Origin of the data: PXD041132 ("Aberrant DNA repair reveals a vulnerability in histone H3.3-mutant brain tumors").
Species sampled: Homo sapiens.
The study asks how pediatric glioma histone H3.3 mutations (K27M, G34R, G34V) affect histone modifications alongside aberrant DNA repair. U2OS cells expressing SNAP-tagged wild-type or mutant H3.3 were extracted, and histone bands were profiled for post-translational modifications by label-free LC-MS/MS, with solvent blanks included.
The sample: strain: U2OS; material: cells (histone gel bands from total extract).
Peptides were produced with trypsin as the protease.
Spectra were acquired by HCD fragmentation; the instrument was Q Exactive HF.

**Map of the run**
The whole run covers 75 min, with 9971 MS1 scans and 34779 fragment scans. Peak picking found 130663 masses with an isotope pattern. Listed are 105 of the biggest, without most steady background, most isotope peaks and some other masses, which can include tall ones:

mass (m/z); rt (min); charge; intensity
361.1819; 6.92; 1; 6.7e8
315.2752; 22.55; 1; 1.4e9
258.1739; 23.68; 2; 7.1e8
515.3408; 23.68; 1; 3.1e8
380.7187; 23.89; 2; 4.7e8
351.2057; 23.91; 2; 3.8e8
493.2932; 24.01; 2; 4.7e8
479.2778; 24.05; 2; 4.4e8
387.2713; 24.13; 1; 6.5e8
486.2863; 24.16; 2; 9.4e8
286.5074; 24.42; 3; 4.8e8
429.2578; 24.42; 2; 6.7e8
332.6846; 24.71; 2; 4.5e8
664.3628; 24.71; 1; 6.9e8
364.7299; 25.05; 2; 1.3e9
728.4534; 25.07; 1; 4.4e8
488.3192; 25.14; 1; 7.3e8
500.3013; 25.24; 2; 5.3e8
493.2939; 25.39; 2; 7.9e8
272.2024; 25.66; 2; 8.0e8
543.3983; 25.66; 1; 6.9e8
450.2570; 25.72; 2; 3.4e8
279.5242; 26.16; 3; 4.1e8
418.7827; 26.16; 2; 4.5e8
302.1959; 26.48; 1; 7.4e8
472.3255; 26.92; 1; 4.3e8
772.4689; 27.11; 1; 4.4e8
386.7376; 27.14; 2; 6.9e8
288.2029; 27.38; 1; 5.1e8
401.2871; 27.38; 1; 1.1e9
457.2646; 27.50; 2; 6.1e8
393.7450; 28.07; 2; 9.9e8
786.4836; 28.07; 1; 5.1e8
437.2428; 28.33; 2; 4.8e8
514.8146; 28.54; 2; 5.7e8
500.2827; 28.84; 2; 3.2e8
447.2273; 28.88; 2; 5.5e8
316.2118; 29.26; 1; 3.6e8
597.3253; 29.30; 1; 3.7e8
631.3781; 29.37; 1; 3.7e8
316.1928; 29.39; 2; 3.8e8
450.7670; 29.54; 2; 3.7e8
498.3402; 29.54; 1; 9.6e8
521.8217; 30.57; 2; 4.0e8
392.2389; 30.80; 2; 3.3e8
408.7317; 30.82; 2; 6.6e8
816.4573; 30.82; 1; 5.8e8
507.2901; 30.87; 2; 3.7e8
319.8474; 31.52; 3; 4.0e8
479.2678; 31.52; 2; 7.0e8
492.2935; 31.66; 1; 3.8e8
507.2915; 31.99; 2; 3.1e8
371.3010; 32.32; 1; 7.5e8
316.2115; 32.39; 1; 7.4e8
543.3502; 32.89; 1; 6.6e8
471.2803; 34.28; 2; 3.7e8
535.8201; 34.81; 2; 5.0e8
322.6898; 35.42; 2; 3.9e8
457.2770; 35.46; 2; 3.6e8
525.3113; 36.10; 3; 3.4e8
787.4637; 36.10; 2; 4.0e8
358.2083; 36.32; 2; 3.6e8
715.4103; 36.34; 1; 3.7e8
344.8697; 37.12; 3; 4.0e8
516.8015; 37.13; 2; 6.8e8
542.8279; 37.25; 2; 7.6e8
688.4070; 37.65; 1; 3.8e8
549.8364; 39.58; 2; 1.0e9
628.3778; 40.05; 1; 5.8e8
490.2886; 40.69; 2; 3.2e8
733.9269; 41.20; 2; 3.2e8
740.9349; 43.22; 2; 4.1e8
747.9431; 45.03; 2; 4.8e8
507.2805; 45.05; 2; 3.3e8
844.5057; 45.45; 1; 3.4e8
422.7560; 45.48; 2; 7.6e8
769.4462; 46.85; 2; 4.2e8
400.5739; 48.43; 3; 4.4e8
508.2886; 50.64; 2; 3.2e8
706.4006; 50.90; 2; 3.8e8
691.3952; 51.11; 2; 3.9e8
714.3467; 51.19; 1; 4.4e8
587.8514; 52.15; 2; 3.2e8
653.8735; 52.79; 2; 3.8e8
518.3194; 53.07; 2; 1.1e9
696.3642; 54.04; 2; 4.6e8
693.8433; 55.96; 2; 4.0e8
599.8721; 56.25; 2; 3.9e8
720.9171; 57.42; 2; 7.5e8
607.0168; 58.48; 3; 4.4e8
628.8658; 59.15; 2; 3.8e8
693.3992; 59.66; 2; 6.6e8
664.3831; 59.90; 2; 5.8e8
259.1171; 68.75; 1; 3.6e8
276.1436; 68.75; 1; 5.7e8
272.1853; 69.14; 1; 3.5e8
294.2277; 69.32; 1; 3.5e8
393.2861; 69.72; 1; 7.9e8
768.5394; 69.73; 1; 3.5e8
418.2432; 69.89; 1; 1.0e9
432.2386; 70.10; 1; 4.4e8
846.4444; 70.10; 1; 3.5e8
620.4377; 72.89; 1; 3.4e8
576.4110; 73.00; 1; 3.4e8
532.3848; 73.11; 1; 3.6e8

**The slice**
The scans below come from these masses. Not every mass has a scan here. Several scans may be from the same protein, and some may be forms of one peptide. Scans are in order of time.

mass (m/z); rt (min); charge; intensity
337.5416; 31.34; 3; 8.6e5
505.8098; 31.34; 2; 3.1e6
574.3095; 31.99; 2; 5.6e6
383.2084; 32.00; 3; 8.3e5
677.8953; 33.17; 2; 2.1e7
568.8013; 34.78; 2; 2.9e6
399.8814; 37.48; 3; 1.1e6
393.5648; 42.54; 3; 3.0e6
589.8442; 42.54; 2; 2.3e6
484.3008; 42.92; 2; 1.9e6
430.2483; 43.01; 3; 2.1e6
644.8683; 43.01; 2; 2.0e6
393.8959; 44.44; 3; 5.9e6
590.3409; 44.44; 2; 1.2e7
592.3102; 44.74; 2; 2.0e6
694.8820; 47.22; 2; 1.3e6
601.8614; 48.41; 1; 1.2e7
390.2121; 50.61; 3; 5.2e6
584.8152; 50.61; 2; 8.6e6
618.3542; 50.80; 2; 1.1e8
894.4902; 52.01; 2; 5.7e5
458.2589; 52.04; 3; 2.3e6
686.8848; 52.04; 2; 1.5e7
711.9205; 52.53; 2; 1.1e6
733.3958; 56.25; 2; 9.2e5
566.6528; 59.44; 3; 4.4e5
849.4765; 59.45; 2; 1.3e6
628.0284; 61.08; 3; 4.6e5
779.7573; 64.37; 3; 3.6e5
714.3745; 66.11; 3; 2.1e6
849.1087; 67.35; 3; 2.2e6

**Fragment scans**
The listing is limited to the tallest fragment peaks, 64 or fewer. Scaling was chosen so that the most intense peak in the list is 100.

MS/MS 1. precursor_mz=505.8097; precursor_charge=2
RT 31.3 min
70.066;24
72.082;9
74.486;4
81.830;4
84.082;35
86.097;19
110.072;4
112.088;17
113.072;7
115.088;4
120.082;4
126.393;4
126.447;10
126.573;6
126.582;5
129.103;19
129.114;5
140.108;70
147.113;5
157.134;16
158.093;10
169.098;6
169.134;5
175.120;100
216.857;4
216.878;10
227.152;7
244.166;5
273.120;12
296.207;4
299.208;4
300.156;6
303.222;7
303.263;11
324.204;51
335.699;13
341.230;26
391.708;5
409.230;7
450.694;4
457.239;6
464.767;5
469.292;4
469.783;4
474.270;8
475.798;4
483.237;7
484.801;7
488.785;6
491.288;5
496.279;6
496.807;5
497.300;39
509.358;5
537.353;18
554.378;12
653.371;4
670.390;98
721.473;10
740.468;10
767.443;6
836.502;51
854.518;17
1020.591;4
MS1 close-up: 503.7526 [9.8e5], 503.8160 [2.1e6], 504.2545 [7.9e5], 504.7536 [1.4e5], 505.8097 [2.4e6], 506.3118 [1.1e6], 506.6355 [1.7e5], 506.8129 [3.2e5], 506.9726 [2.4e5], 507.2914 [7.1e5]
Annotated peaks: {"y1+ +R": 175.120, "y3+ +K[+56.0262]D": 474.270, "y5+ +PV": 670.390, "y5++": 335.699, "b2+ +K[+56.0262]R": 341.230, "b4+ +PV": 537.353, "b5+ +K[+56.0262]": 721.473, "b6+ +D": 836.502, "y1-NH3+": 158.093, "y2-NH3+": 273.120, "y3-NH3+": 457.239, "b2-NH3+": 324.204, "a1+": 157.134, "a4+": 509.358, "p-H2O++": 496.807, "p-NH3++": 497.300, "int(K[+56.0262]D)": 300.156, "int(PVK[+56.0262]D)": 496.279, "imm P": 70.066, "imm V": 72.082, "imm R-NH3": 112.088, "imm R": 129.114}
Best candidate: K[+56.0262]RPVK[+56.0262]DR
Reliability: good, 85%
From: Phosphorylated adapter RNA export protein (PHAX, Q9H814)

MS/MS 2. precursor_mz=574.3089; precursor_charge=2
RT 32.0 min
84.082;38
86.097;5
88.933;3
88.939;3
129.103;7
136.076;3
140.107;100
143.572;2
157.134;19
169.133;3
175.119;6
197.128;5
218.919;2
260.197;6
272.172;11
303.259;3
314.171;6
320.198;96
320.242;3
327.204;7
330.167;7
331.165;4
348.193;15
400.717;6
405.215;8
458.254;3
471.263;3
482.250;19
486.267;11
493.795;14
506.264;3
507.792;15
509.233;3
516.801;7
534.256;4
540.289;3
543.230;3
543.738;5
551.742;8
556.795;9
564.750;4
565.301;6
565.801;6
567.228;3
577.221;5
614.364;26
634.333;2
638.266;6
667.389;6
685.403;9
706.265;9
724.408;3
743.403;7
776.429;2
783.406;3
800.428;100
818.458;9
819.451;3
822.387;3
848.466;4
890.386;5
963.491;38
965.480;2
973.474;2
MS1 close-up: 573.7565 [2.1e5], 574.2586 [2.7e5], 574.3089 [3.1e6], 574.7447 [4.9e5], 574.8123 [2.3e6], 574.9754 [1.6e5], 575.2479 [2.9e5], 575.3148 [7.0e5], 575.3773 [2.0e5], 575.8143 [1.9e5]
Annotated peaks: {"y3+ +PVD": 330.167, "y4+ +R": 486.267, "y5+ +K": 614.364, "y6+ +E": 743.403, "y7+ +G": 800.428, "y7++": 400.717, "y8+ +Y": 963.491, "y8++": 482.250, "b2+ +K[+56.0262]Y": 348.193, "b3+ +G": 405.215, "b4+ +E": 534.256, "b6+ +KR": 818.458, "b7++ +P": 458.254, "b8++ +V": 507.792, "y7-NH3+": 783.406, "b2-NH3+": 331.165, "a1+": 157.134, "a2+": 320.198, "a4+": 506.264, "p-H2O++": 565.301, "p-NH3++": 565.801, "int(PV-CO)": 169.133, "int(PV)": 197.128, "imm K-NH3": 84.082, "imm Y": 136.076}
Best candidate: K[+56.0262]YGEKRPVD
Reliability: good, 85%
Also possible: [+56.0262]-KYGEKRPVD [speculative, 5%]
The doubt is over which residue is modified.
From: Ubiquitin-conjugating enzyme E2 L3 (UBE2L3, P68036) (or a close relative)

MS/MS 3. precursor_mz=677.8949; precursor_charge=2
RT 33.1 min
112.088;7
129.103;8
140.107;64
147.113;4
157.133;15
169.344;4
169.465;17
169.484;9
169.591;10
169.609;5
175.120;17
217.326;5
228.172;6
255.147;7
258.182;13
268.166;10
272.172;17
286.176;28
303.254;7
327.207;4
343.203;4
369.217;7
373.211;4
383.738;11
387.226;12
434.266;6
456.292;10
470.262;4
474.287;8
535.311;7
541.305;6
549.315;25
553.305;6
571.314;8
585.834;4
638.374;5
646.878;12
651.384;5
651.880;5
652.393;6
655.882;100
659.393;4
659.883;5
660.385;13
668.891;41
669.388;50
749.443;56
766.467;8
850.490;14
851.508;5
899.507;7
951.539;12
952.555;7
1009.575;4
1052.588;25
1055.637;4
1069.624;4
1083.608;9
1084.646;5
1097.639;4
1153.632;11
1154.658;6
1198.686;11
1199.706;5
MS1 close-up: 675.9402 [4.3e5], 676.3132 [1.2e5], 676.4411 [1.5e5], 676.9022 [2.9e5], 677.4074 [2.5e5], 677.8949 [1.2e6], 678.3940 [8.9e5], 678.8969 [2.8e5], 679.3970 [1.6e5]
Annotated peaks: {"y1+ +R": 175.120, "y2+ +P": 272.172, "y3+ +K[+56.0262]": 456.292, "y6+ +PGR": 766.467, "y6++": 383.738, "y7++ +T": 434.266, "y9+ +TT": 1069.624, "y9++": 535.311, "y10++ +T": 585.834, "b2+ +K[+56.0262]T": 286.176, "b3+ +T": 387.226, "b8+": 899.507, "b9+ +K[+56.0262]": 1083.608, "y2-NH3+": 255.147, "y5-NH3+": 652.393, "y6-NH3+": 749.443, "y7-NH3+": 850.490, "y8-NH3+": 951.539, "y9-NH3+": 1052.588, "y10-NH3+": 1153.632, "b2-H2O+": 268.166, "b3-H2O+": 369.217, "b4-H2O+": 470.262, "b5-H2O+": 571.314, "a1+": 157.133, "a2+": 258.182, "p-H2O++": 668.891, "p-NH3++": 669.388, "imm R-NH3": 112.088}
Best candidate: K[+56.0262]TTTTPGRK[+56.0262]PR
Reliability: fair, 65%
Also possible: [+56.0262]-KTTTTPGRK[+56.0262]PR [speculative, 25%]
The doubt is over which residue is modified.
From: High mobility group protein HMG-I/HMG-Y (HMGA1, P17096)

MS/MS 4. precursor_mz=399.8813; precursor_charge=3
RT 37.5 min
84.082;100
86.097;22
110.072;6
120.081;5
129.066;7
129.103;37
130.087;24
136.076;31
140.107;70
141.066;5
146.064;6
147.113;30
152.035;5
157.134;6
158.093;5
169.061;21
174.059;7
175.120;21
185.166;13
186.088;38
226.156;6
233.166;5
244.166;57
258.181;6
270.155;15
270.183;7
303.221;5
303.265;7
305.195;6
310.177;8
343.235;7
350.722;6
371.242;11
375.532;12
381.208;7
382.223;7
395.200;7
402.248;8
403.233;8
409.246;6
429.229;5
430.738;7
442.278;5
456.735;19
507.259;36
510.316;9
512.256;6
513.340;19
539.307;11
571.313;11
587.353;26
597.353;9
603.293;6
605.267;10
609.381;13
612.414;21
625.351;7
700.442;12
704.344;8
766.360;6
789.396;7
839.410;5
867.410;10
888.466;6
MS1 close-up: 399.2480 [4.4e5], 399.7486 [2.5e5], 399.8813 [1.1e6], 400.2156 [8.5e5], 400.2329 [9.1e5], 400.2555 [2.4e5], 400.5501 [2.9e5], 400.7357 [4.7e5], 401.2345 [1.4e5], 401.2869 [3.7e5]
Annotated peaks: {"y1+ +K": 147.113, "y2+ +Y": 310.177, "y3+ +V": 409.246, "y7++": 456.735, "y8++ +T": 507.259, "b6+": 789.396, "b6++": 395.200, "b7+ +V": 888.466, "y1-H2O+": 129.103, "y1-NH3+": 130.087, "a1+": 157.134, "a2+": 258.181, "imm K-NH3": 84.082, "imm Y": 136.076}
Best candidate: K[+56.0262]TTMRDVYK
Reliability: fair, 75%
Also possible: [+56.0262]-KTTMRDVYK [speculative, 15%]
The doubt is over which residue is modified.
From: Rab GDP dissociation inhibitor beta (GDI2, P50395)

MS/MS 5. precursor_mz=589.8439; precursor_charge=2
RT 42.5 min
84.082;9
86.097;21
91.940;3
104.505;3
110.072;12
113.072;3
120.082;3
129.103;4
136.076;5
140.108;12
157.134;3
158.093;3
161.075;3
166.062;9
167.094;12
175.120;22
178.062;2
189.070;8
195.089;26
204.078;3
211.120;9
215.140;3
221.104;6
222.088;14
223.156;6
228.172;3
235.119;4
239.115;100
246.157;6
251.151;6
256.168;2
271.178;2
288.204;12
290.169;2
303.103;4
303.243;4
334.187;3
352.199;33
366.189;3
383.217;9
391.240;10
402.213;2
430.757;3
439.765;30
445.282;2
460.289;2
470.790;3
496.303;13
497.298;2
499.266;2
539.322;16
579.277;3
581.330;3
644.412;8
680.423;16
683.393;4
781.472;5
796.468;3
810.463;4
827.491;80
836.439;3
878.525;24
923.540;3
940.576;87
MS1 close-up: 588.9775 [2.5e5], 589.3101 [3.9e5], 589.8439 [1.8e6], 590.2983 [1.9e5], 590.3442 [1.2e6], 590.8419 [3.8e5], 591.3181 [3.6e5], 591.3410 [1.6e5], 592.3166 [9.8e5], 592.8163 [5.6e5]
Annotated peaks: {"y1+ +R": 175.120, "y2+ +A": 246.157, "y3+ +H": 383.217, "y4+ +I": 496.303, "y5+ +K[+56.0262]": 680.423, "y6+ +F": 827.491, "y7+ +I": 940.576, "y7++": 470.790, "y8++ +H": 539.322, "b2+ +TH": 239.115, "b3+ +I": 352.199, "b4+ +F": 499.266, "b5+ +K[+56.0262]": 683.393, "b6+ +I": 796.468, "y1-NH3+": 158.093, "y3-NH3+": 366.189, "y6-NH3+": 810.463, "b2-H2O+": 221.104, "b3-H2O+": 334.187, "a2+": 211.120, "p-NH3++": 581.330, "int(HI-CO)": 223.156, "int(HI)": 251.151, "int(IFK[+56.0262])": 445.282, "imm L/I": 86.097, "imm H": 110.072, "imm F": 120.082}
Best candidate: THIFK[+56.0262]IHAR
Reliability: good, 90%
From: 26S proteasome regulatory subunit 7 (PSMC2, P35998)

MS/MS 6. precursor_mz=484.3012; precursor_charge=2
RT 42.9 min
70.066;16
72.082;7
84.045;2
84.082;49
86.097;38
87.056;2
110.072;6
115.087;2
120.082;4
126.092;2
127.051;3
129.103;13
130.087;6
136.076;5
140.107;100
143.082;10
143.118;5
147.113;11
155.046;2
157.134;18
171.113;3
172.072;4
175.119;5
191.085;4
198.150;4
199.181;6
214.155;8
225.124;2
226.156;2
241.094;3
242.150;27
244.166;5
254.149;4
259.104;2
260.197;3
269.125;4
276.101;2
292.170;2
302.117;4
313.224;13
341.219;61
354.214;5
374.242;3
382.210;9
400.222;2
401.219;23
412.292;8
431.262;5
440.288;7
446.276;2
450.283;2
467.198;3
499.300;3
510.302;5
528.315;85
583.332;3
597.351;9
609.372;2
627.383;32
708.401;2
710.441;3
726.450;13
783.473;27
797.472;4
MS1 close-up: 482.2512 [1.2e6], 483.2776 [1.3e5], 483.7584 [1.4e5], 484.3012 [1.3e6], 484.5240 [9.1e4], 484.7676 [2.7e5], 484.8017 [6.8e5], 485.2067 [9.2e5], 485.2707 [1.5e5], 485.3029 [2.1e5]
Annotated peaks: {"y1+ +K": 147.113, "y2+ +L": 260.197, "y4+ +GG": 374.242, "y5+ +G": 431.262, "y6+ +P": 528.315, "y7+ +V": 627.383, "y8+ +V": 726.450, "y9+ +G": 783.473, "b2+ +K[+56.0262]G": 242.150, "b3+ +V": 341.219, "b4+ +V": 440.288, "b8+": 708.401, "y1-H2O+": 129.103, "y1-NH3+": 130.087, "b2-NH3+": 225.124, "a1+": 157.134, "a2+": 214.155, "a3+": 313.224, "a4+": 412.292, "int(GL-CO)": 143.118, "int(GL)": 171.113, "int(GGG)": 172.072, "int(VPG)": 254.149, "int(PGGG)": 269.125, "int(PGGGL)": 382.210, "imm P": 70.066, "imm V": 72.082, "imm K-NH3": 84.082, "imm L/I": 86.097}
Best candidate: K[+56.0262]GVVPGGGLK
Reliability: good, 90%
From: Eukaryotic translation initiation factor 3 subunit J (EIF3J, O75822)

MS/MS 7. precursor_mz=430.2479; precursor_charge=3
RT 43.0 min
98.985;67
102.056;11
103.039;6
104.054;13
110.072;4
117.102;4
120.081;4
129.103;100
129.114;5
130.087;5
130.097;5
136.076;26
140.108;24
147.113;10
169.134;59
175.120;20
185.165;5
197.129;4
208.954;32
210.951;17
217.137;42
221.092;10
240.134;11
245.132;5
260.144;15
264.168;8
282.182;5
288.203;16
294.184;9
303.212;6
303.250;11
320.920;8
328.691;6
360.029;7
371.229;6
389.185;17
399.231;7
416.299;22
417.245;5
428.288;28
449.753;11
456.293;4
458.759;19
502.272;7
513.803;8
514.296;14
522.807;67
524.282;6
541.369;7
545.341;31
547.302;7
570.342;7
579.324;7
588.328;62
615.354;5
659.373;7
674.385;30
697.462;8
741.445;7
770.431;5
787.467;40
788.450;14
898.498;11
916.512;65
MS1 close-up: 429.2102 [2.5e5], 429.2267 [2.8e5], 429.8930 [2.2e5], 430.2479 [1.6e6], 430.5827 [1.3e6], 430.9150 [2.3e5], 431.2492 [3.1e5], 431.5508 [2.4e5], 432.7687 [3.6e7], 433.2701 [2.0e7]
Annotated peaks: {"y1+ +K": 147.113, "y2+ +R": 303.212, "y3+ +I": 416.299, "y4+ +E": 545.341, "y5+ +E": 674.385, "y6+ +L": 787.467, "y7+ +E": 916.512, "y7++": 458.759, "y8++ +K": 522.807, "y9++ +M": 588.328, "b2+ +LM": 245.132, "b4+ +KE": 502.272, "b5+ +L": 615.354, "y1-H2O+": 129.103, "y1-NH3+": 130.087, "y4-H2O++": 264.168, "y5-H2O++": 328.691, "y7-H2O+": 898.498, "y7-H2O++": 449.753, "y8-H2O++": 513.803, "y8-NH3++": 514.296, "y9-H2O++": 579.324, "a2+": 217.137, "int(MK)": 260.144, "int(KEL)": 371.229, "int(MKE)": 389.185, "imm E": 102.056, "imm M": 104.054, "imm R": 129.114}
Best candidate: LMKELEEIRK
Reliability: firm, 99%
From: Ubiquitin-conjugating enzyme E2 L3 (UBE2L3, P68036) (or a close relative)

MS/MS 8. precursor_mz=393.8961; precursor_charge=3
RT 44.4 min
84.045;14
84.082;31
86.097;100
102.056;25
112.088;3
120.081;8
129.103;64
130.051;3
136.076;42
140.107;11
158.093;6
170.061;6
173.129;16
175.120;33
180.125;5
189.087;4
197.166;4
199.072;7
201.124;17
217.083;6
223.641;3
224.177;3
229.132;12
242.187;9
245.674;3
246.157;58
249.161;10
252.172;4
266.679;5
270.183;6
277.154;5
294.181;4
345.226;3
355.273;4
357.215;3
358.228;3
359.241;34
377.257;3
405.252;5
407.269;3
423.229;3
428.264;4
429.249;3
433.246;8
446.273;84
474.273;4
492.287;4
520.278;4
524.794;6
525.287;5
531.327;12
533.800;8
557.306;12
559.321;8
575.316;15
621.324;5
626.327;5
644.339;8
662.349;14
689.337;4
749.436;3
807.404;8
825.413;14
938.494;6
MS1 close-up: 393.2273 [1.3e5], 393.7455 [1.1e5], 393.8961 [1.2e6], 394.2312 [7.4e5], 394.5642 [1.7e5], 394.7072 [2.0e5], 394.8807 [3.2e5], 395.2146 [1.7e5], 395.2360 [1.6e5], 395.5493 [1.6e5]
Annotated peaks: {"y1+ +R": 175.120, "y2+ +A": 246.157, "y3+ +L": 359.241, "y3++": 180.125, "y4+ +S": 446.273, "y4++": 223.641, "y5+ +E": 575.316, "y6+ +S": 662.349, "y7+ +Y": 825.413, "y8+ +L": 938.494, "y9++ +K": 533.800, "b2+ +IK": 242.187, "b3+ +L": 355.273, "y1-NH3+": 158.093, "y2-NH3+": 229.132, "y4-H2O+": 428.264, "y4-NH3+": 429.249, "y5-H2O+": 557.306, "y6-H2O+": 644.339, "y7-H2O+": 807.404, "y9-H2O++": 524.794, "y9-NH3++": 525.287, "b2-H2O+": 224.177, "b5-H2O++": 294.181, "int(SL-CO)": 173.129, "int(SE-CO)": 189.087, "int(SE-H2O)": 199.072, "int(SL)": 201.124, "int(SE)": 217.083, "int(LY-CO)": 249.161, "int(LY)": 277.154, "int(KLY)": 405.252, "int(KLYS)": 492.287, "imm E-H2O": 84.045, "imm K-NH3": 84.082, "imm L/I": 86.097, "imm E": 102.056, "imm R-NH3": 112.088, "imm Y": 136.076}
Best candidate: IKLYSESLAR
Reliability: firm, 99%
From: Rab GDP dissociation inhibitor beta (GDI2, P50395) (or a close relative)

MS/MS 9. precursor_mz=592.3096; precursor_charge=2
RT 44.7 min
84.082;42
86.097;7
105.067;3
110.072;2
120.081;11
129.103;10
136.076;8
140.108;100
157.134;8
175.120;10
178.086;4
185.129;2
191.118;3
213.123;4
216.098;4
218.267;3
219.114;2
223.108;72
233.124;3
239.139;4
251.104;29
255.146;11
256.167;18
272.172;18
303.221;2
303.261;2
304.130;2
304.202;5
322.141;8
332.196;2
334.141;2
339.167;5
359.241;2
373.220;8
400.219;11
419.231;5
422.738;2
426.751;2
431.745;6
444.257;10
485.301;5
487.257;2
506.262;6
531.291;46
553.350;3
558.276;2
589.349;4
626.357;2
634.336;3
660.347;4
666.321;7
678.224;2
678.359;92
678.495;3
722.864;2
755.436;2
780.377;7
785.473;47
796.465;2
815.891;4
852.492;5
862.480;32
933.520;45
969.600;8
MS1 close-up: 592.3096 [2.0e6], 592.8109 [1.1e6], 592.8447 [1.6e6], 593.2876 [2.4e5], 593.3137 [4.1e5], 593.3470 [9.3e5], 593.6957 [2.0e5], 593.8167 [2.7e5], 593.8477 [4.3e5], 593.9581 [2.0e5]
Annotated peaks: {"y1+ +R": 175.120, "y2+ +P": 272.172, "y3+ +T": 373.220, "y4+ +A": 444.257, "y5+ +S": 531.291, "y6+ +F": 678.359, "y7+ +K[+56.0262]": 862.480, "y7++": 431.745, "y8+ +A": 933.520, "b2+ +SY": 251.104, "b3+ +A": 322.141, "b4+ +K[+56.0262]": 506.262, "y2-NH3+": 255.146, "y6-H2O+": 660.347, "y7-H2O++": 422.738, "b3-H2O+": 304.130, "a2+": 223.108, "int(AK[+56.0262])": 256.167, "int(K[+56.0262]F-CO)": 304.202, "int(K[+56.0262]F)": 332.196, "int(YAK[+56.0262])": 419.231, "imm F": 120.081, "imm Y": 136.076}
Best candidate: SYAK[+56.0262]FSATPR
Reliability: good, 90%
From: 26S proteasome regulatory subunit 7 (PSMC2, P35998)

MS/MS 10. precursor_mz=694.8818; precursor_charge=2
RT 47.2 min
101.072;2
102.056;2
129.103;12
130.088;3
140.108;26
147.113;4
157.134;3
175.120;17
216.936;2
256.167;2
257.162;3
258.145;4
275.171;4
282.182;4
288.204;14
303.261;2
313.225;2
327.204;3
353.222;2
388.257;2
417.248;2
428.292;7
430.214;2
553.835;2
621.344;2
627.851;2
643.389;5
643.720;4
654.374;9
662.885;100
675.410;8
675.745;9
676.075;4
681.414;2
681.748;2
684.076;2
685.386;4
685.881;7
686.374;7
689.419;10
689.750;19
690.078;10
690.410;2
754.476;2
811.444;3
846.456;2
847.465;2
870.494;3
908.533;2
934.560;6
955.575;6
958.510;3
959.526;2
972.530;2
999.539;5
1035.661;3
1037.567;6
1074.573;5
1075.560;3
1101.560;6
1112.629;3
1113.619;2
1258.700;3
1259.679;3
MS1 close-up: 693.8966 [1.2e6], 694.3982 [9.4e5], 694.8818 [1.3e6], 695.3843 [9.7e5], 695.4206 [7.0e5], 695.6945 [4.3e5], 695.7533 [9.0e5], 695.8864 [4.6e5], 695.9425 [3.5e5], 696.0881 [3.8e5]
Annotated peaks: nothing assigned
Best candidate: none found

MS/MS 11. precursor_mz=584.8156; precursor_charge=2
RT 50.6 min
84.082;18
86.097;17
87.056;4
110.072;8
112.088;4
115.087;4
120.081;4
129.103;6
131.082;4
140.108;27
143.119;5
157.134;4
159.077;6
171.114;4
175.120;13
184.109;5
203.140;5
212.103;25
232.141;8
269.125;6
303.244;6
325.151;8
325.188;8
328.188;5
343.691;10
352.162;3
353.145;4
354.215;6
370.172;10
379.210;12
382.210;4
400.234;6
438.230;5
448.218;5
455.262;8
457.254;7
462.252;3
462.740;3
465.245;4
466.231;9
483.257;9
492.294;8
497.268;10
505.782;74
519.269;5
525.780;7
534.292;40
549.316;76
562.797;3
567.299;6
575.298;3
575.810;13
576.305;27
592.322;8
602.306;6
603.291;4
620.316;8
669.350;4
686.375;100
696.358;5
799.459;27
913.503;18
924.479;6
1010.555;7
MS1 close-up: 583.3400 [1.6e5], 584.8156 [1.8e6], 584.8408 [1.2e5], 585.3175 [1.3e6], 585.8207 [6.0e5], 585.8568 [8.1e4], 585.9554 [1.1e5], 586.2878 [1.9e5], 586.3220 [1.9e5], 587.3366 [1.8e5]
Annotated peaks: {"y1+ +R": 175.120, "y2+ +G": 232.141, "y3+ +F": 379.210, "y4+ +L": 492.294, "y5+ +G": 549.316, "y6+ +H": 686.375, "y6++": 343.691, "y7+ +L": 799.459, "y7++": 400.234, "y8+ +N": 913.503, "y8++": 457.254, "y9+ +P": 1010.555, "y9++": 505.782, "y10++ +G": 534.292, "b2+ +TG": 159.077, "b4+ +PN": 370.172, "b5+ +L": 483.257, "b6+ +H": 620.316, "y6-NH3+": 669.350, "y9-NH3++": 497.268, "y10-NH3++": 525.780, "b4-H2O+": 352.162, "b4-NH3+": 353.145, "b5-H2O+": 465.245, "b5-NH3+": 466.231, "b6-H2O+": 602.306, "b6-NH3+": 603.291, "a2+": 131.082, "a5+": 455.262, "a6+": 592.322, "p-H2O++": 575.810, "p-NH3++": 576.305, "int(GL-CO)": 143.119, "int(GL)": 171.114, "int(PN-CO)": 184.109, "int(PN)": 212.103, "int(GPN)": 269.125, "int(PNL)": 325.188, "int(GPNL)": 382.210, "int(PNLHG)": 519.269, "imm L/I": 86.097, "imm N": 87.056, "imm H": 110.072, "imm R-NH3": 112.088, "imm F": 120.081}
Best candidate: TGPNLHGLFGR
Reliability: firm, 99%
From: Cytochrome c (CYCS, P99999)

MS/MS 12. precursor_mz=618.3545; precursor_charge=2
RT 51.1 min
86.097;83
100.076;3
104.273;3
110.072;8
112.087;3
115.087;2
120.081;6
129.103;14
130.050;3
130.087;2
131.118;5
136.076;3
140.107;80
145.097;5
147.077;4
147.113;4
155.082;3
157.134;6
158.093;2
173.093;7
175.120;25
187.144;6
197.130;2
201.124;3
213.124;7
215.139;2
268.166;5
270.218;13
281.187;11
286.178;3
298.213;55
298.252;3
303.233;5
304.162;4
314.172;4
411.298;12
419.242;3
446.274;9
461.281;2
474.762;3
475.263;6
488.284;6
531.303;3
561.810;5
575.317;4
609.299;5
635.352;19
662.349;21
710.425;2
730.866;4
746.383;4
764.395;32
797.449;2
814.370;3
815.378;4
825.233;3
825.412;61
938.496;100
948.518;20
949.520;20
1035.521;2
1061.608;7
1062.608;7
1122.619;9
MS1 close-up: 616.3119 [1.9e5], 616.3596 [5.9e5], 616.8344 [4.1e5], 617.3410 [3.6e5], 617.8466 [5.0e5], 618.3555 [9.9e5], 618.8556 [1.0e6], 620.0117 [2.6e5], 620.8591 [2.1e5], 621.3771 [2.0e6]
Relative to scan 8, this peptide measures about 56.03 Da heavier. Shared peaks include scan 8's y1+, y4+, y5+, y6+, y7+ and y8+. Moved by the same mass, divided by the ion's charge: that scan's b2+ to 298.213, b3+ to 411.298, y9++ to 561.810.
Annotated peaks: {"y1+ +R": 175.120, "y4+ +SLA": 446.274, "y5+ +E": 575.317, "y6+ +S": 662.349, "y7+ +Y": 825.412, "y8+ +L": 938.496, "y9+ +K[+56.0262]": 1122.619, "y9++": 561.810, "b2+ +IK[+56.0262]": 298.213, "b3+ +L": 411.298, "b9++": 531.303, "y1-NH3+": 158.093, "b2-NH3+": 281.187, "a2+": 270.218, "int(SL)": 201.124, "int(K[+56.0262]LY)": 461.281, "imm L/I": 86.097, "imm R-NH3": 112.087, "imm Y": 136.076}
Best candidate: IK[+56.0262]LYSESLAR
Reliability: good, 90%
From: Rab GDP dissociation inhibitor beta (GDI2, P50395) (or a close relative)

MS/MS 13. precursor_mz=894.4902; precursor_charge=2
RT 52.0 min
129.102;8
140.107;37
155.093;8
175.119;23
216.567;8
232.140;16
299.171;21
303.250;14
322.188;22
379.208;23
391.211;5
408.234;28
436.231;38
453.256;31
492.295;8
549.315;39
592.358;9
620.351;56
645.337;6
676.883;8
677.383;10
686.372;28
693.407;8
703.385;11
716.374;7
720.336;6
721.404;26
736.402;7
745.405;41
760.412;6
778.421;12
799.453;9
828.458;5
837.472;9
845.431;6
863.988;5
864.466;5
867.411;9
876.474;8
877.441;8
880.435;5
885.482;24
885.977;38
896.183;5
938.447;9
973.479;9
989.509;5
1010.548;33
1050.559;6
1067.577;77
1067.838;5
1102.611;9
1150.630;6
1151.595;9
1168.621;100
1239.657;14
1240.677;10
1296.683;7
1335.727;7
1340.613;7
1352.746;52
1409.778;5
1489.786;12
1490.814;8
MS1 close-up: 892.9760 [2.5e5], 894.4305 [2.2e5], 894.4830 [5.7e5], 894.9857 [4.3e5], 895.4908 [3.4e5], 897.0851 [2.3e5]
Against scan 11, this peptide measures about 619.35 Da heavier. Shared peaks include scan 11's y1+, y2+, y3+, y4+, y5+, y6+, y7+ and y9+. Shifted by that mass: scan 11's b2+ to 778.421 (b7+ here), b4+ to 989.509 (b9+ here), b5+ to 1102.611 (b10+ here), b6+ to 1239.657 (b11+ here).
Annotated peaks: {"y1+ +R": 175.119, "y2+ +G": 232.140, "y3+ +F": 379.208, "y4+ +L": 492.295, "y5+ +G": 549.315, "y6+ +H": 686.372, "y7+ +L": 799.453, "y9+ +PN": 1010.548, "y10+ +G": 1067.577, "y11+ +T": 1168.621, "y12+ +K[+56.0262]": 1352.746, "y12++": 676.883, "y13+ +H": 1489.786, "y13++": 745.405, "y14++ +K[+56.0262]": 837.472, "b3+ +GGK[+56.0262]": 299.171, "b4+ +H": 436.231, "b5+ +K[+56.0262]": 620.351, "b6+ +T": 721.404, "b7+ +G": 778.421, "b9+ +PN": 989.509, "b10+ +L": 1102.611, "b11+ +H": 1239.657, "b12+ +G": 1296.683, "b13+ +L": 1409.778, "y10-NH3+": 1050.559, "y11-NH3+": 1151.595, "y12-NH3+": 1335.727, "y13-H2O++": 736.402, "y14-H2O++": 828.458, "b6-H2O+": 703.385, "b7-H2O+": 760.412, "a4+": 408.234, "a5+": 592.358, "a6+": 693.407, "p-H2O++": 885.482, "p-NH3++": 885.977, "int(K[+56.0262]H)": 322.188, "y12++ 13C": 677.383}
Best candidate: GGK[+56.0262]HK[+56.0262]TGPNLHGLFGR
Reliability: good, 90%
From: Cytochrome c (CYCS, P99999)

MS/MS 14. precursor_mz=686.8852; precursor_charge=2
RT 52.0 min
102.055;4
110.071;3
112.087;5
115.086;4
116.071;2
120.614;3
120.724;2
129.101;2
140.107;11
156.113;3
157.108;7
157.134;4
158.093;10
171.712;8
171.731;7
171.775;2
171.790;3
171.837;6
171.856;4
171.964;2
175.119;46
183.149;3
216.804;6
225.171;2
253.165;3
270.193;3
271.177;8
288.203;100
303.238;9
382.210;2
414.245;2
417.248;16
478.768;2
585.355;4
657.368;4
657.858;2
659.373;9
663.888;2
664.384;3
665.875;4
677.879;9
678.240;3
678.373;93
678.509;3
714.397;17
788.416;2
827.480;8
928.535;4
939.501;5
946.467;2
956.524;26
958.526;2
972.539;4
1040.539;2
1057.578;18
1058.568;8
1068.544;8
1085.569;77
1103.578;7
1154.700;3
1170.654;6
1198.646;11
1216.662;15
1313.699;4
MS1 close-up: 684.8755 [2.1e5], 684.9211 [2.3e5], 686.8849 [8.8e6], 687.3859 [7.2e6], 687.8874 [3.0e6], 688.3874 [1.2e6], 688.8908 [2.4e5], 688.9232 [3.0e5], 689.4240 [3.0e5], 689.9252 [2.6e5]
Annotated peaks: {"y1+ +R": 175.119, "y2+ +I": 288.203, "y3+ +E": 417.248, "y5+ +LE": 659.373, "y6+ +E": 788.416, "y7+ +K[+56.0262]": 972.539, "y8+ +M": 1103.578, "y9+ +L": 1216.662, "b2+ +RL": 270.193, "b4+ +MK[+56.0262]": 585.355, "b5+ +E": 714.397, "b6+ +L": 827.480, "b6++": 414.245, "b7+ +E": 956.524, "b7++": 478.768, "b8+ +E": 1085.569, "b9+ +I": 1198.646, "y1-H2O+": 157.108, "y1-NH3+": 158.093, "y2-NH3+": 271.177, "b2-NH3+": 253.165, "b7-NH3+": 939.501, "b8-NH3+": 1068.544, "a7+": 928.535, "a8+": 1057.578, "a9+": 1170.654, "p-H2O++": 677.879, "p-NH3++": 678.373, "imm E": 102.055, "imm R-NH3": 112.087}
Best candidate: RLMK[+56.0262]ELEEIR
Reliability: good, 90%
From: Ubiquitin-conjugating enzyme E2 L3 (UBE2L3, P68036) (or a close relative)

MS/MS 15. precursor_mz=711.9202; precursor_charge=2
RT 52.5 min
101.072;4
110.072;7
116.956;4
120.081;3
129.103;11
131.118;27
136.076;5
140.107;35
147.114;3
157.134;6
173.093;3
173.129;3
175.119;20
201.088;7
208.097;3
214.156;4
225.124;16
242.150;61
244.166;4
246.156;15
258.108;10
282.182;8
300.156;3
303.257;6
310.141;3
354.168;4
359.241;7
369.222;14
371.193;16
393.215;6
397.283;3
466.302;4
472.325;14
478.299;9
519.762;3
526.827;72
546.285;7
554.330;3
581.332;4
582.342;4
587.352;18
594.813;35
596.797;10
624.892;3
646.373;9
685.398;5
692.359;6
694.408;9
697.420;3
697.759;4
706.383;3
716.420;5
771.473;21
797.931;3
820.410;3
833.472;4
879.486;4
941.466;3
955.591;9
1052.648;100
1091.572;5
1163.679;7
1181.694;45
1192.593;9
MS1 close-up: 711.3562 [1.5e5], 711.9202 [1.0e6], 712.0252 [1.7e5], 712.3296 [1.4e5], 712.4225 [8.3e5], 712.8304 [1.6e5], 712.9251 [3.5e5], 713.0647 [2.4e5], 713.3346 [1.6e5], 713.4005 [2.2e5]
Annotated peaks: {"y1+ +R": 175.119, "y2+ +A": 246.156, "y3+ +I": 359.241, "y4+ +L": 472.325, "y5+ +D": 587.352, "y6+ +K[+56.0262]": 771.473, "y7+ +K[+56.0262]": 955.591, "y7++": 478.299, "y8+ +P": 1052.648, "y8++": 526.827, "y9+ +E": 1181.694, "b2+ +LQ": 242.150, "b3+ +E": 371.193, "y9-H2O+": 1163.679, "y9-H2O++": 582.342, "y10-H2O++": 646.373, "b2-NH3+": 225.124, "b3-NH3+": 354.168, "a2+": 214.156, "int(QE)": 258.108, "int(PK[+56.0262])": 282.182, "int(K[+56.0262]D)": 300.156, "int(PK[+56.0262]K[+56.0262])": 466.302, "int(PK[+56.0262]K[+56.0262]D)": 581.332, "imm Q": 101.072}
Best candidate: LQEPK[+56.0262]K[+56.0262]DLIAR
Reliability: good, 90%
From: Phosphorylated adapter RNA export protein (PHAX, Q9H814)

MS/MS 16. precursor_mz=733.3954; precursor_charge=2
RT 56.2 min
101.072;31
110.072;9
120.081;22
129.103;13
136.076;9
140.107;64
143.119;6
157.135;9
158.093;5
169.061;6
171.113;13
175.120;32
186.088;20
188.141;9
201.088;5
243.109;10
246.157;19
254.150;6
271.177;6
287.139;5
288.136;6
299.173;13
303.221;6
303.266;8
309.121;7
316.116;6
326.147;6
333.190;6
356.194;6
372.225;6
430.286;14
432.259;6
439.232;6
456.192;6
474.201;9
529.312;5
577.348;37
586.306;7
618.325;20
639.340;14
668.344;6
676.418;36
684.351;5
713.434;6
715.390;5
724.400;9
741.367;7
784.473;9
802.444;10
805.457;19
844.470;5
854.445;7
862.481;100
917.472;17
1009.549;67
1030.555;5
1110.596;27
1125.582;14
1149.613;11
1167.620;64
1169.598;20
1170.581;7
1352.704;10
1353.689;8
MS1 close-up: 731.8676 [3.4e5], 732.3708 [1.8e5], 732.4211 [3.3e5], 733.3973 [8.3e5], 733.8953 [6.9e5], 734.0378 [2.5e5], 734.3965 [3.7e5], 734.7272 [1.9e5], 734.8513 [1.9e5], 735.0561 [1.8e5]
Annotated peaks: {"y1+ +R": 175.120, "y2+ +A": 246.157, "y4+ +FK[+56.0262]": 577.348, "y5+ +V": 676.418, "y6+ +E": 805.457, "y7+ +G": 862.481, "y8+ +F": 1009.549, "y9+ +T": 1110.596, "y10+ +G": 1167.620, "y12+ +GQ": 1352.704, "b2+ +IG": 171.113, "b3+ +Q": 299.173, "b4+ +G": 356.194, "y1-NH3+": 158.093, "y7-H2O+": 844.470, "y10-H2O+": 1149.613, "y11-H2O++": 639.340, "y12-NH3++": 668.344, "b5-H2O+": 439.232, "b6-H2O+": 586.306, "a2+": 143.119, "a3+": 271.177, "int(GQ)": 186.088, "int(GQG)": 243.109, "imm Q": 101.072, "imm F": 120.081}
Best candidate: IGQGTFGEVFK[+56.0262]AR
Reliability: good, 90%
From: Cyclin-dependent kinase 9 (CDK9, P50750)

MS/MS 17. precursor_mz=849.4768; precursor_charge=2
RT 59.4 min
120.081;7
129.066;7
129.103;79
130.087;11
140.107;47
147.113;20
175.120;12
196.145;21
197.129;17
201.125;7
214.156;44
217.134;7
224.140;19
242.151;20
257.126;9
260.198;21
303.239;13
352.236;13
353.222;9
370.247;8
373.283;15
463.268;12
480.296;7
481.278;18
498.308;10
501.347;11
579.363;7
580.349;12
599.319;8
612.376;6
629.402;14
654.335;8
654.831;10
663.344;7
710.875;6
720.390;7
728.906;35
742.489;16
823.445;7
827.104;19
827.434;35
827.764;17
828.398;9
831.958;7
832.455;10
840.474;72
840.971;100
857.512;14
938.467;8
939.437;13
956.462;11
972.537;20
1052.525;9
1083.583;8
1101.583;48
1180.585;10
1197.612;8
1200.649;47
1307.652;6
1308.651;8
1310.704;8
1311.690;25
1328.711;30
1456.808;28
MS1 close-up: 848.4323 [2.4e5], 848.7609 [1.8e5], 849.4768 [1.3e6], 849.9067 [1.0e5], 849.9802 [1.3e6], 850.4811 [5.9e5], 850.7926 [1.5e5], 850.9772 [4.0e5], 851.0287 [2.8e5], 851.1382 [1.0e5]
Annotated peaks: {"y1+ +K": 147.113, "y2+ +L": 260.198, "y3+ +L": 373.283, "y4+ +Q": 501.347, "y5+ +Q": 629.402, "y6+ +I": 742.489, "y7+ +D": 857.512, "y8+ +D": 972.537, "y9+ +E": 1101.583, "y10+ +V": 1200.649, "y11+ +Q": 1328.711, "y12+ +K": 1456.808, "y12++": 728.906, "b2+ +QI": 242.151, "b3+ +K": 370.247, "b4+ +Q": 498.308, "b8+": 956.462, "b10+ +IQ": 1197.612, "b10++": 599.319, "b11++ +Q": 663.344, "y1-H2O+": 129.103, "y1-NH3+": 130.087, "y5-NH3+": 612.376, "y9-H2O+": 1083.583, "y11-H2O+": 1310.704, "y11-NH3+": 1311.690, "y12-NH3++": 720.390, "b2-H2O+": 224.140, "b3-H2O+": 352.236, "b3-NH3+": 353.222, "b4-H2O+": 480.296, "b4-NH3+": 481.278, "b5-H2O+": 579.363, "b5-NH3+": 580.349, "b8-H2O+": 938.467, "b8-NH3+": 939.437, "b9-NH3+": 1052.525, "b10-NH3+": 1180.585, "b11-H2O+": 1307.652, "b11-NH3+": 1308.651, "b11-H2O++": 654.335, "b11-NH3++": 654.831, "b12-H2O++": 710.875, "a2+": 214.156, "p-H2O++": 840.474, "p-NH3++": 840.971, "int(QQ)": 257.126}
Best candidate: QIKQVEDDIQQLLK
Reliability: firm, 99%
From: 26S proteasome regulatory subunit 7 (PSMC2, P35998)

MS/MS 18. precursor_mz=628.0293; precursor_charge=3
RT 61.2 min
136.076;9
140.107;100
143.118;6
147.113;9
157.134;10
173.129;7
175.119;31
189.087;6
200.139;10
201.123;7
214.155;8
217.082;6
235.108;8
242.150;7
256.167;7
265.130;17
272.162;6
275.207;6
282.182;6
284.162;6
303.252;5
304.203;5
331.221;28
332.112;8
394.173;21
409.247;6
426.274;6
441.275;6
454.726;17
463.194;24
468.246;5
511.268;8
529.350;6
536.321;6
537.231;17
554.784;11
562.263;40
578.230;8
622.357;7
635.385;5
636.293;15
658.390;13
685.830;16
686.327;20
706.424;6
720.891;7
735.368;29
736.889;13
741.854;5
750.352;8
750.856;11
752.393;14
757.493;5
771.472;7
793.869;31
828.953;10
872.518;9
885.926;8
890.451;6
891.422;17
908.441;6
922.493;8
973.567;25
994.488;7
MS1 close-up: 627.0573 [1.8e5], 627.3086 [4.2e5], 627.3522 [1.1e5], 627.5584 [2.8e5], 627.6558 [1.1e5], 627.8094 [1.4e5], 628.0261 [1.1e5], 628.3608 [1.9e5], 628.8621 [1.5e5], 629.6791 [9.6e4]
Annotated peaks: {"y1+ +K": 147.113, "y2+ +K": 275.207, "y6+": 757.493, "b2+ +QI": 242.150, "b3+ +K[+56.0262]": 426.274, "b3-NH3+": 409.247, "b4-H2O+": 536.321, "b5-H2O+": 635.385, "b8-H2O+": 994.488, "b9-NH3++": 554.784, "a2+": 214.155, "p-NH3+++": 622.357}
Best candidate: QIK[+56.0262]QVEDDIQQLLKK
Reliability: tentative, 40%
From: 26S proteasome regulatory subunit 7 (PSMC2, P35998), if the peptide is right

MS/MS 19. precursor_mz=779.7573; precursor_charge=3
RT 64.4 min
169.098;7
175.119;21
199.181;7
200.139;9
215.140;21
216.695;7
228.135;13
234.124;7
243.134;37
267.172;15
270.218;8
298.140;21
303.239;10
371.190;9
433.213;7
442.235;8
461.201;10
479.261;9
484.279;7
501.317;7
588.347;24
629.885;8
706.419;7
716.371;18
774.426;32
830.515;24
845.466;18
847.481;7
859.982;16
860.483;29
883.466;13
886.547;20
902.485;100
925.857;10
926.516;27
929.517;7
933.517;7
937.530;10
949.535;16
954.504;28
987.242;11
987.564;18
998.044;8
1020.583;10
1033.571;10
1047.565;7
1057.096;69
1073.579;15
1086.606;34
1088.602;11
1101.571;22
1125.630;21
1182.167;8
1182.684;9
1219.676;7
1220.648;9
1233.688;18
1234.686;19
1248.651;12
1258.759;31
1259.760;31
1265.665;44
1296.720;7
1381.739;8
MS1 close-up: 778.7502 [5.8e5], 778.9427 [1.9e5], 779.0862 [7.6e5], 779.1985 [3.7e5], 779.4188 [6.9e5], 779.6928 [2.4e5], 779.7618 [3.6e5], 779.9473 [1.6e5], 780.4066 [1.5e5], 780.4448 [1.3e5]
Annotated peaks: {"y7+": 830.515, "y10+ +PFK[+56.0262]": 1258.759, "y10++": 629.885, "y14++": 859.982, "y15++ +F": 933.517, "y17++ +IN[+0.9840]": 1047.565, "b2+ +IE": 243.134, "a2+": 215.140, "y14++ 13C": 860.483, "y10+ 13C": 1259.760}
Best candidate: IEIN[+0.9840]FPAEYPFK[+56.0262]PPKITFK with an M+1 precursor
Reliability: tentative, 40%
From: Ubiquitin-conjugating enzyme E2 L3 (UBE2L3, P68036), if the peptide is right

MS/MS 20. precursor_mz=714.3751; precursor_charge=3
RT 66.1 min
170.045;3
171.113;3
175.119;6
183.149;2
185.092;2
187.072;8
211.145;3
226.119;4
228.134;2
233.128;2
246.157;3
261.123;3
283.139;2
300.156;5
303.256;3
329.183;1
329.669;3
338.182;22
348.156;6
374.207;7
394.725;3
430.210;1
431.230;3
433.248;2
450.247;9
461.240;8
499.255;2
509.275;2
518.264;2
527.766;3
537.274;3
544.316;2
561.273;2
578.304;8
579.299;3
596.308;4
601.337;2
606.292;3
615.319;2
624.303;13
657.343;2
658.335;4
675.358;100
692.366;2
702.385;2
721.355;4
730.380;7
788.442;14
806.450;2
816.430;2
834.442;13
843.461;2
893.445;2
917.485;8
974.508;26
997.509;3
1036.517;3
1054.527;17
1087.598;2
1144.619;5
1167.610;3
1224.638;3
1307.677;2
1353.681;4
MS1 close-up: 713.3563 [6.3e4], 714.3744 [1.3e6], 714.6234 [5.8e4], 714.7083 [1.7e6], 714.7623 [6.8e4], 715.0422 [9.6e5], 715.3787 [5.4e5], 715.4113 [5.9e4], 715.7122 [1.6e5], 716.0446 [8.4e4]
Annotated peaks: {"y1+ +R": 175.119, "y2+ +A": 246.157, "y4+ +GF": 450.247, "y5+ +Q": 578.304, "y6+ +P": 675.358, "y6++": 338.182, "y7+ +L": 788.442, "y7++": 394.725, "y8+ +E": 917.485, "y9+ +G": 974.508, "y10+ +L": 1087.598, "y11+ +G": 1144.619, "y12+ +Y": 1307.677, "b2+ +SP": 185.092, "b3+ +Y": 348.156, "b4+ +L": 461.240, "b5+ +Y": 624.303, "b6+ +P": 721.355, "b7+ +L": 834.442, "b8+ +Y": 997.509, "b9+ +G": 1054.527, "b10+ +L": 1167.610, "b11+ +G": 1224.638, "b12+ +E": 1353.681, "y5-NH3+": 561.273, "y6-NH3+": 658.335, "y6-NH3++": 329.669, "b5-H2O+": 606.292, "b7-H2O+": 816.430, "b9-H2O+": 1036.517, "a4+": 433.248, "a5+": 596.308, "a7+": 806.450, "int(GL)": 171.113, "int(PL-CO)": 183.149, "int(GE)": 187.072, "int(PL)": 211.145, "int(PQ)": 226.119, "int(GLG)": 228.134, "int(PY-CO)": 233.128, "int(PY)": 261.123, "int(PQG)": 283.139, "int(LGE)": 300.156, "int(PYL)": 374.207, "int(PQGF)": 430.210, "int(PLYG)": 431.230, "int(PYLY)": 537.274, "int(PLYGL)": 544.316, "int(PLYGLG)": 601.337}
Best candidate: SPYLYPLYGLGELPQGFAR
Reliability: firm, 99%
From: Rab GDP dissociation inhibitor beta (GDI2, P50395) (or a close relative)

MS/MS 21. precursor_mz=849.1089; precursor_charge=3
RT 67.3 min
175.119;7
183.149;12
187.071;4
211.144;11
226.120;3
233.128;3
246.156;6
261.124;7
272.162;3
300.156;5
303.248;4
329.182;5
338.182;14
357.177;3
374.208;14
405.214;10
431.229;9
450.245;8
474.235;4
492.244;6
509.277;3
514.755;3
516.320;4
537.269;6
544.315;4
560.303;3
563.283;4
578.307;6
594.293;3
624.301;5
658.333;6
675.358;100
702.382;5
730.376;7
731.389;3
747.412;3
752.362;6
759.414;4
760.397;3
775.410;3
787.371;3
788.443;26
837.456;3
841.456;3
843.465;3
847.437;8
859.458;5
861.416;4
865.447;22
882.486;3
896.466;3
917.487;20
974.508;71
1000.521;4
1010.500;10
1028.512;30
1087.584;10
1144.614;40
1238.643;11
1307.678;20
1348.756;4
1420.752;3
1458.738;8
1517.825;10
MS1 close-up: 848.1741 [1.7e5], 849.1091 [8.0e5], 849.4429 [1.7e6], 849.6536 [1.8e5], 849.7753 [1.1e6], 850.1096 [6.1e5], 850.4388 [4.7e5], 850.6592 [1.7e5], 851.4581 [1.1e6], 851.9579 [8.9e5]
Relative to scan 20, the neutral mass is about 404.20 Da heavier. Shared peaks include that scan's y6+, y6++, y7+, y8+, y9+, y10+, y11+ and y12+. Moved by the same mass: scan 20's b3+ to 752.362 (b6+ here), b4+ to 865.447 (b7+ here), b5+ to 1028.512 (b8+ here), b7+ to 1238.643 (b10+ here), b9+ to 1458.738 (b12+ here).
Annotated peaks: {"y1+ +R": 175.119, "y2+ +A": 246.156, "y4+ +GF": 450.245, "y5+ +Q": 578.307, "y6+ +P": 675.358, "y6++": 338.182, "y7+ +L": 788.443, "y8+ +E": 917.487, "y9+ +G": 974.508, "y10+ +L": 1087.584, "y11+ +G": 1144.614, "y12+ +Y": 1307.678, "y13+ +L": 1420.752, "y14+ +P": 1517.825, "y14++": 759.414, "b3+ +YGK[+56.0262]": 405.214, "b4+ +S": 492.244, "b6+ +PY": 752.362, "b7+ +L": 865.447, "b8+ +Y": 1028.512, "b8++": 514.755, "b9++ +P": 563.283, "b10+ +L": 1238.643, "b12+ +YG": 1458.738, "y6-NH3+": 658.333, "b4-H2O+": 474.235, "b7-H2O+": 847.437, "b8-H2O+": 1010.500, "a7+": 837.456, "a8+": 1000.521, "int(PL-CO)": 183.149, "int(GE)": 187.071, "int(PL)": 211.144, "int(PQ)": 226.120, "int(PY-CO)": 233.128, "int(PY)": 261.124, "int(K[+56.0262]S)": 272.162, "int(LGE)": 300.156, "int(GK[+56.0262]S)": 329.182, "int(GLGE)": 357.177, "int(PYL)": 374.208, "int(PLYG)": 431.229, "int(PYLY)": 537.269, "int(PLYGL)": 544.315, "int(PYLYPL)": 747.412}
Best candidate: YGK[+56.0262]SPYLYPLYGLGELPQGFAR
Reliability: fair, 80%
From: Rab GDP dissociation inhibitor beta (GDI2, P50395) (or a close relative), if the peptide is right

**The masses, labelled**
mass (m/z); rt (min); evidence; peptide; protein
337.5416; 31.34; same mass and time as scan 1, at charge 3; K[+56.0262]RPVK[+56.0262]DR; PHAX
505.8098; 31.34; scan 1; K[+56.0262]RPVK[+56.0262]DR; PHAX
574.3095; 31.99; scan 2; K[+56.0262]YGEKRPVD (site uncertain); UBE2L3 (or a close relative)
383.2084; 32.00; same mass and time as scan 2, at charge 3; K[+56.0262]YGEKRPVD (site uncertain); UBE2L3 (or a close relative)
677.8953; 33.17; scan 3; K[+56.0262]TTTTPGRK[+56.0262]PR (site uncertain); HMGA1
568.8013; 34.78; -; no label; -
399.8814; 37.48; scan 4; K[+56.0262]TTMRDVYK (site uncertain); GDI2
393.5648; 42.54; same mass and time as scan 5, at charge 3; THIFK[+56.0262]IHAR; PSMC2
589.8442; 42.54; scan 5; THIFK[+56.0262]IHAR; PSMC2
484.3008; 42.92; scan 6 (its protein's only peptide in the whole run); K[+56.0262]GVVPGGGLK; EIF3J (rests on one peptide)
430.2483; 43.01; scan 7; LMKELEEIRK; UBE2L3 (or a close relative)
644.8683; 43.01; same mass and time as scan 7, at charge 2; LMKELEEIRK; UBE2L3 (or a close relative)
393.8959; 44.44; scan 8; IKLYSESLAR; GDI2 (or a close relative)
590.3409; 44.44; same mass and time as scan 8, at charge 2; IKLYSESLAR; GDI2 (or a close relative)
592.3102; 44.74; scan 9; SYAK[+56.0262]FSATPR; PSMC2
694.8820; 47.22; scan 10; no label; -
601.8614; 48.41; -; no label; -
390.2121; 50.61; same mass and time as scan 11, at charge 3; TGPNLHGLFGR; CYCS
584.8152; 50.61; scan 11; TGPNLHGLFGR; CYCS
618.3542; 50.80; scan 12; IK[+56.0262]LYSESLAR; GDI2 (or a close relative)
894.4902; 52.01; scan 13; GGK[+56.0262]HK[+56.0262]TGPNLHGLFGR; CYCS
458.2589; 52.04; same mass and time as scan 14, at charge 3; RLMK[+56.0262]ELEEIR; UBE2L3 (or a close relative)
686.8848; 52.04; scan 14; RLMK[+56.0262]ELEEIR; UBE2L3 (or a close relative)
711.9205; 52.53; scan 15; LQEPK[+56.0262]K[+56.0262]DLIAR; PHAX
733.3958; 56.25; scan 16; IGQGTFGEVFK[+56.0262]AR; CDK9
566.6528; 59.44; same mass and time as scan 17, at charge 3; QIKQVEDDIQQLLK; PSMC2
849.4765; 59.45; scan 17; QIKQVEDDIQQLLK; PSMC2
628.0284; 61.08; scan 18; QIK[+56.0262]QVEDDIQQLLKK (only a guess); PSMC2, if the peptide is right
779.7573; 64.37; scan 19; IEIN[+0.9840]FPAEYPFK[+56.0262]PPKITFK with an M+1 precursor (only a guess); UBE2L3, if the peptide is right
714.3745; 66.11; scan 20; SPYLYPLYGLGELPQGFAR; GDI2 (or a close relative)
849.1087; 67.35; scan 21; YGK[+56.0262]SPYLYPLYGLGELPQGFAR (uncertain); GDI2 (or a close relative), if the peptide is right

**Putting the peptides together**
- Scans 1 and 15: 2 peptides of Phosphorylated adapter RNA export protein (PHAX, Q9H814). These scans cover residues 200-206 and 238-248 of its 394 residues.
- Scans 2, 7 and 14: 3 peptides of Ubiquitin-conjugating enzyme E2 L3 (UBE2L3, P68036). These scans cover residues 6-16 and 146-154 of its 154 residues. Each could also come from a close relative. Scan 19 may belong here too.
- Scans 4, 8, 12 and 20: 3 peptides of Rab GDP dissociation inhibitor beta (GDI2, P50395). These scans cover residues 165-173, 209-218 and 222-240 of its 445 residues. 2 of the peptides could also come from a close relative. Scan 21 may belong here too.
- Scans 5, 9 and 17: 3 peptides of 26S proteasome regulatory subunit 7 (PSMC2, P35998). These scans cover residues 44-57, 352-360 and 419-428 of its 433 residues. Scan 18 may belong here too.
- Scans 11 and 13: 2 peptides of Cytochrome c (CYCS, P99999). These scans cover residues 24-39 of its 105 residues.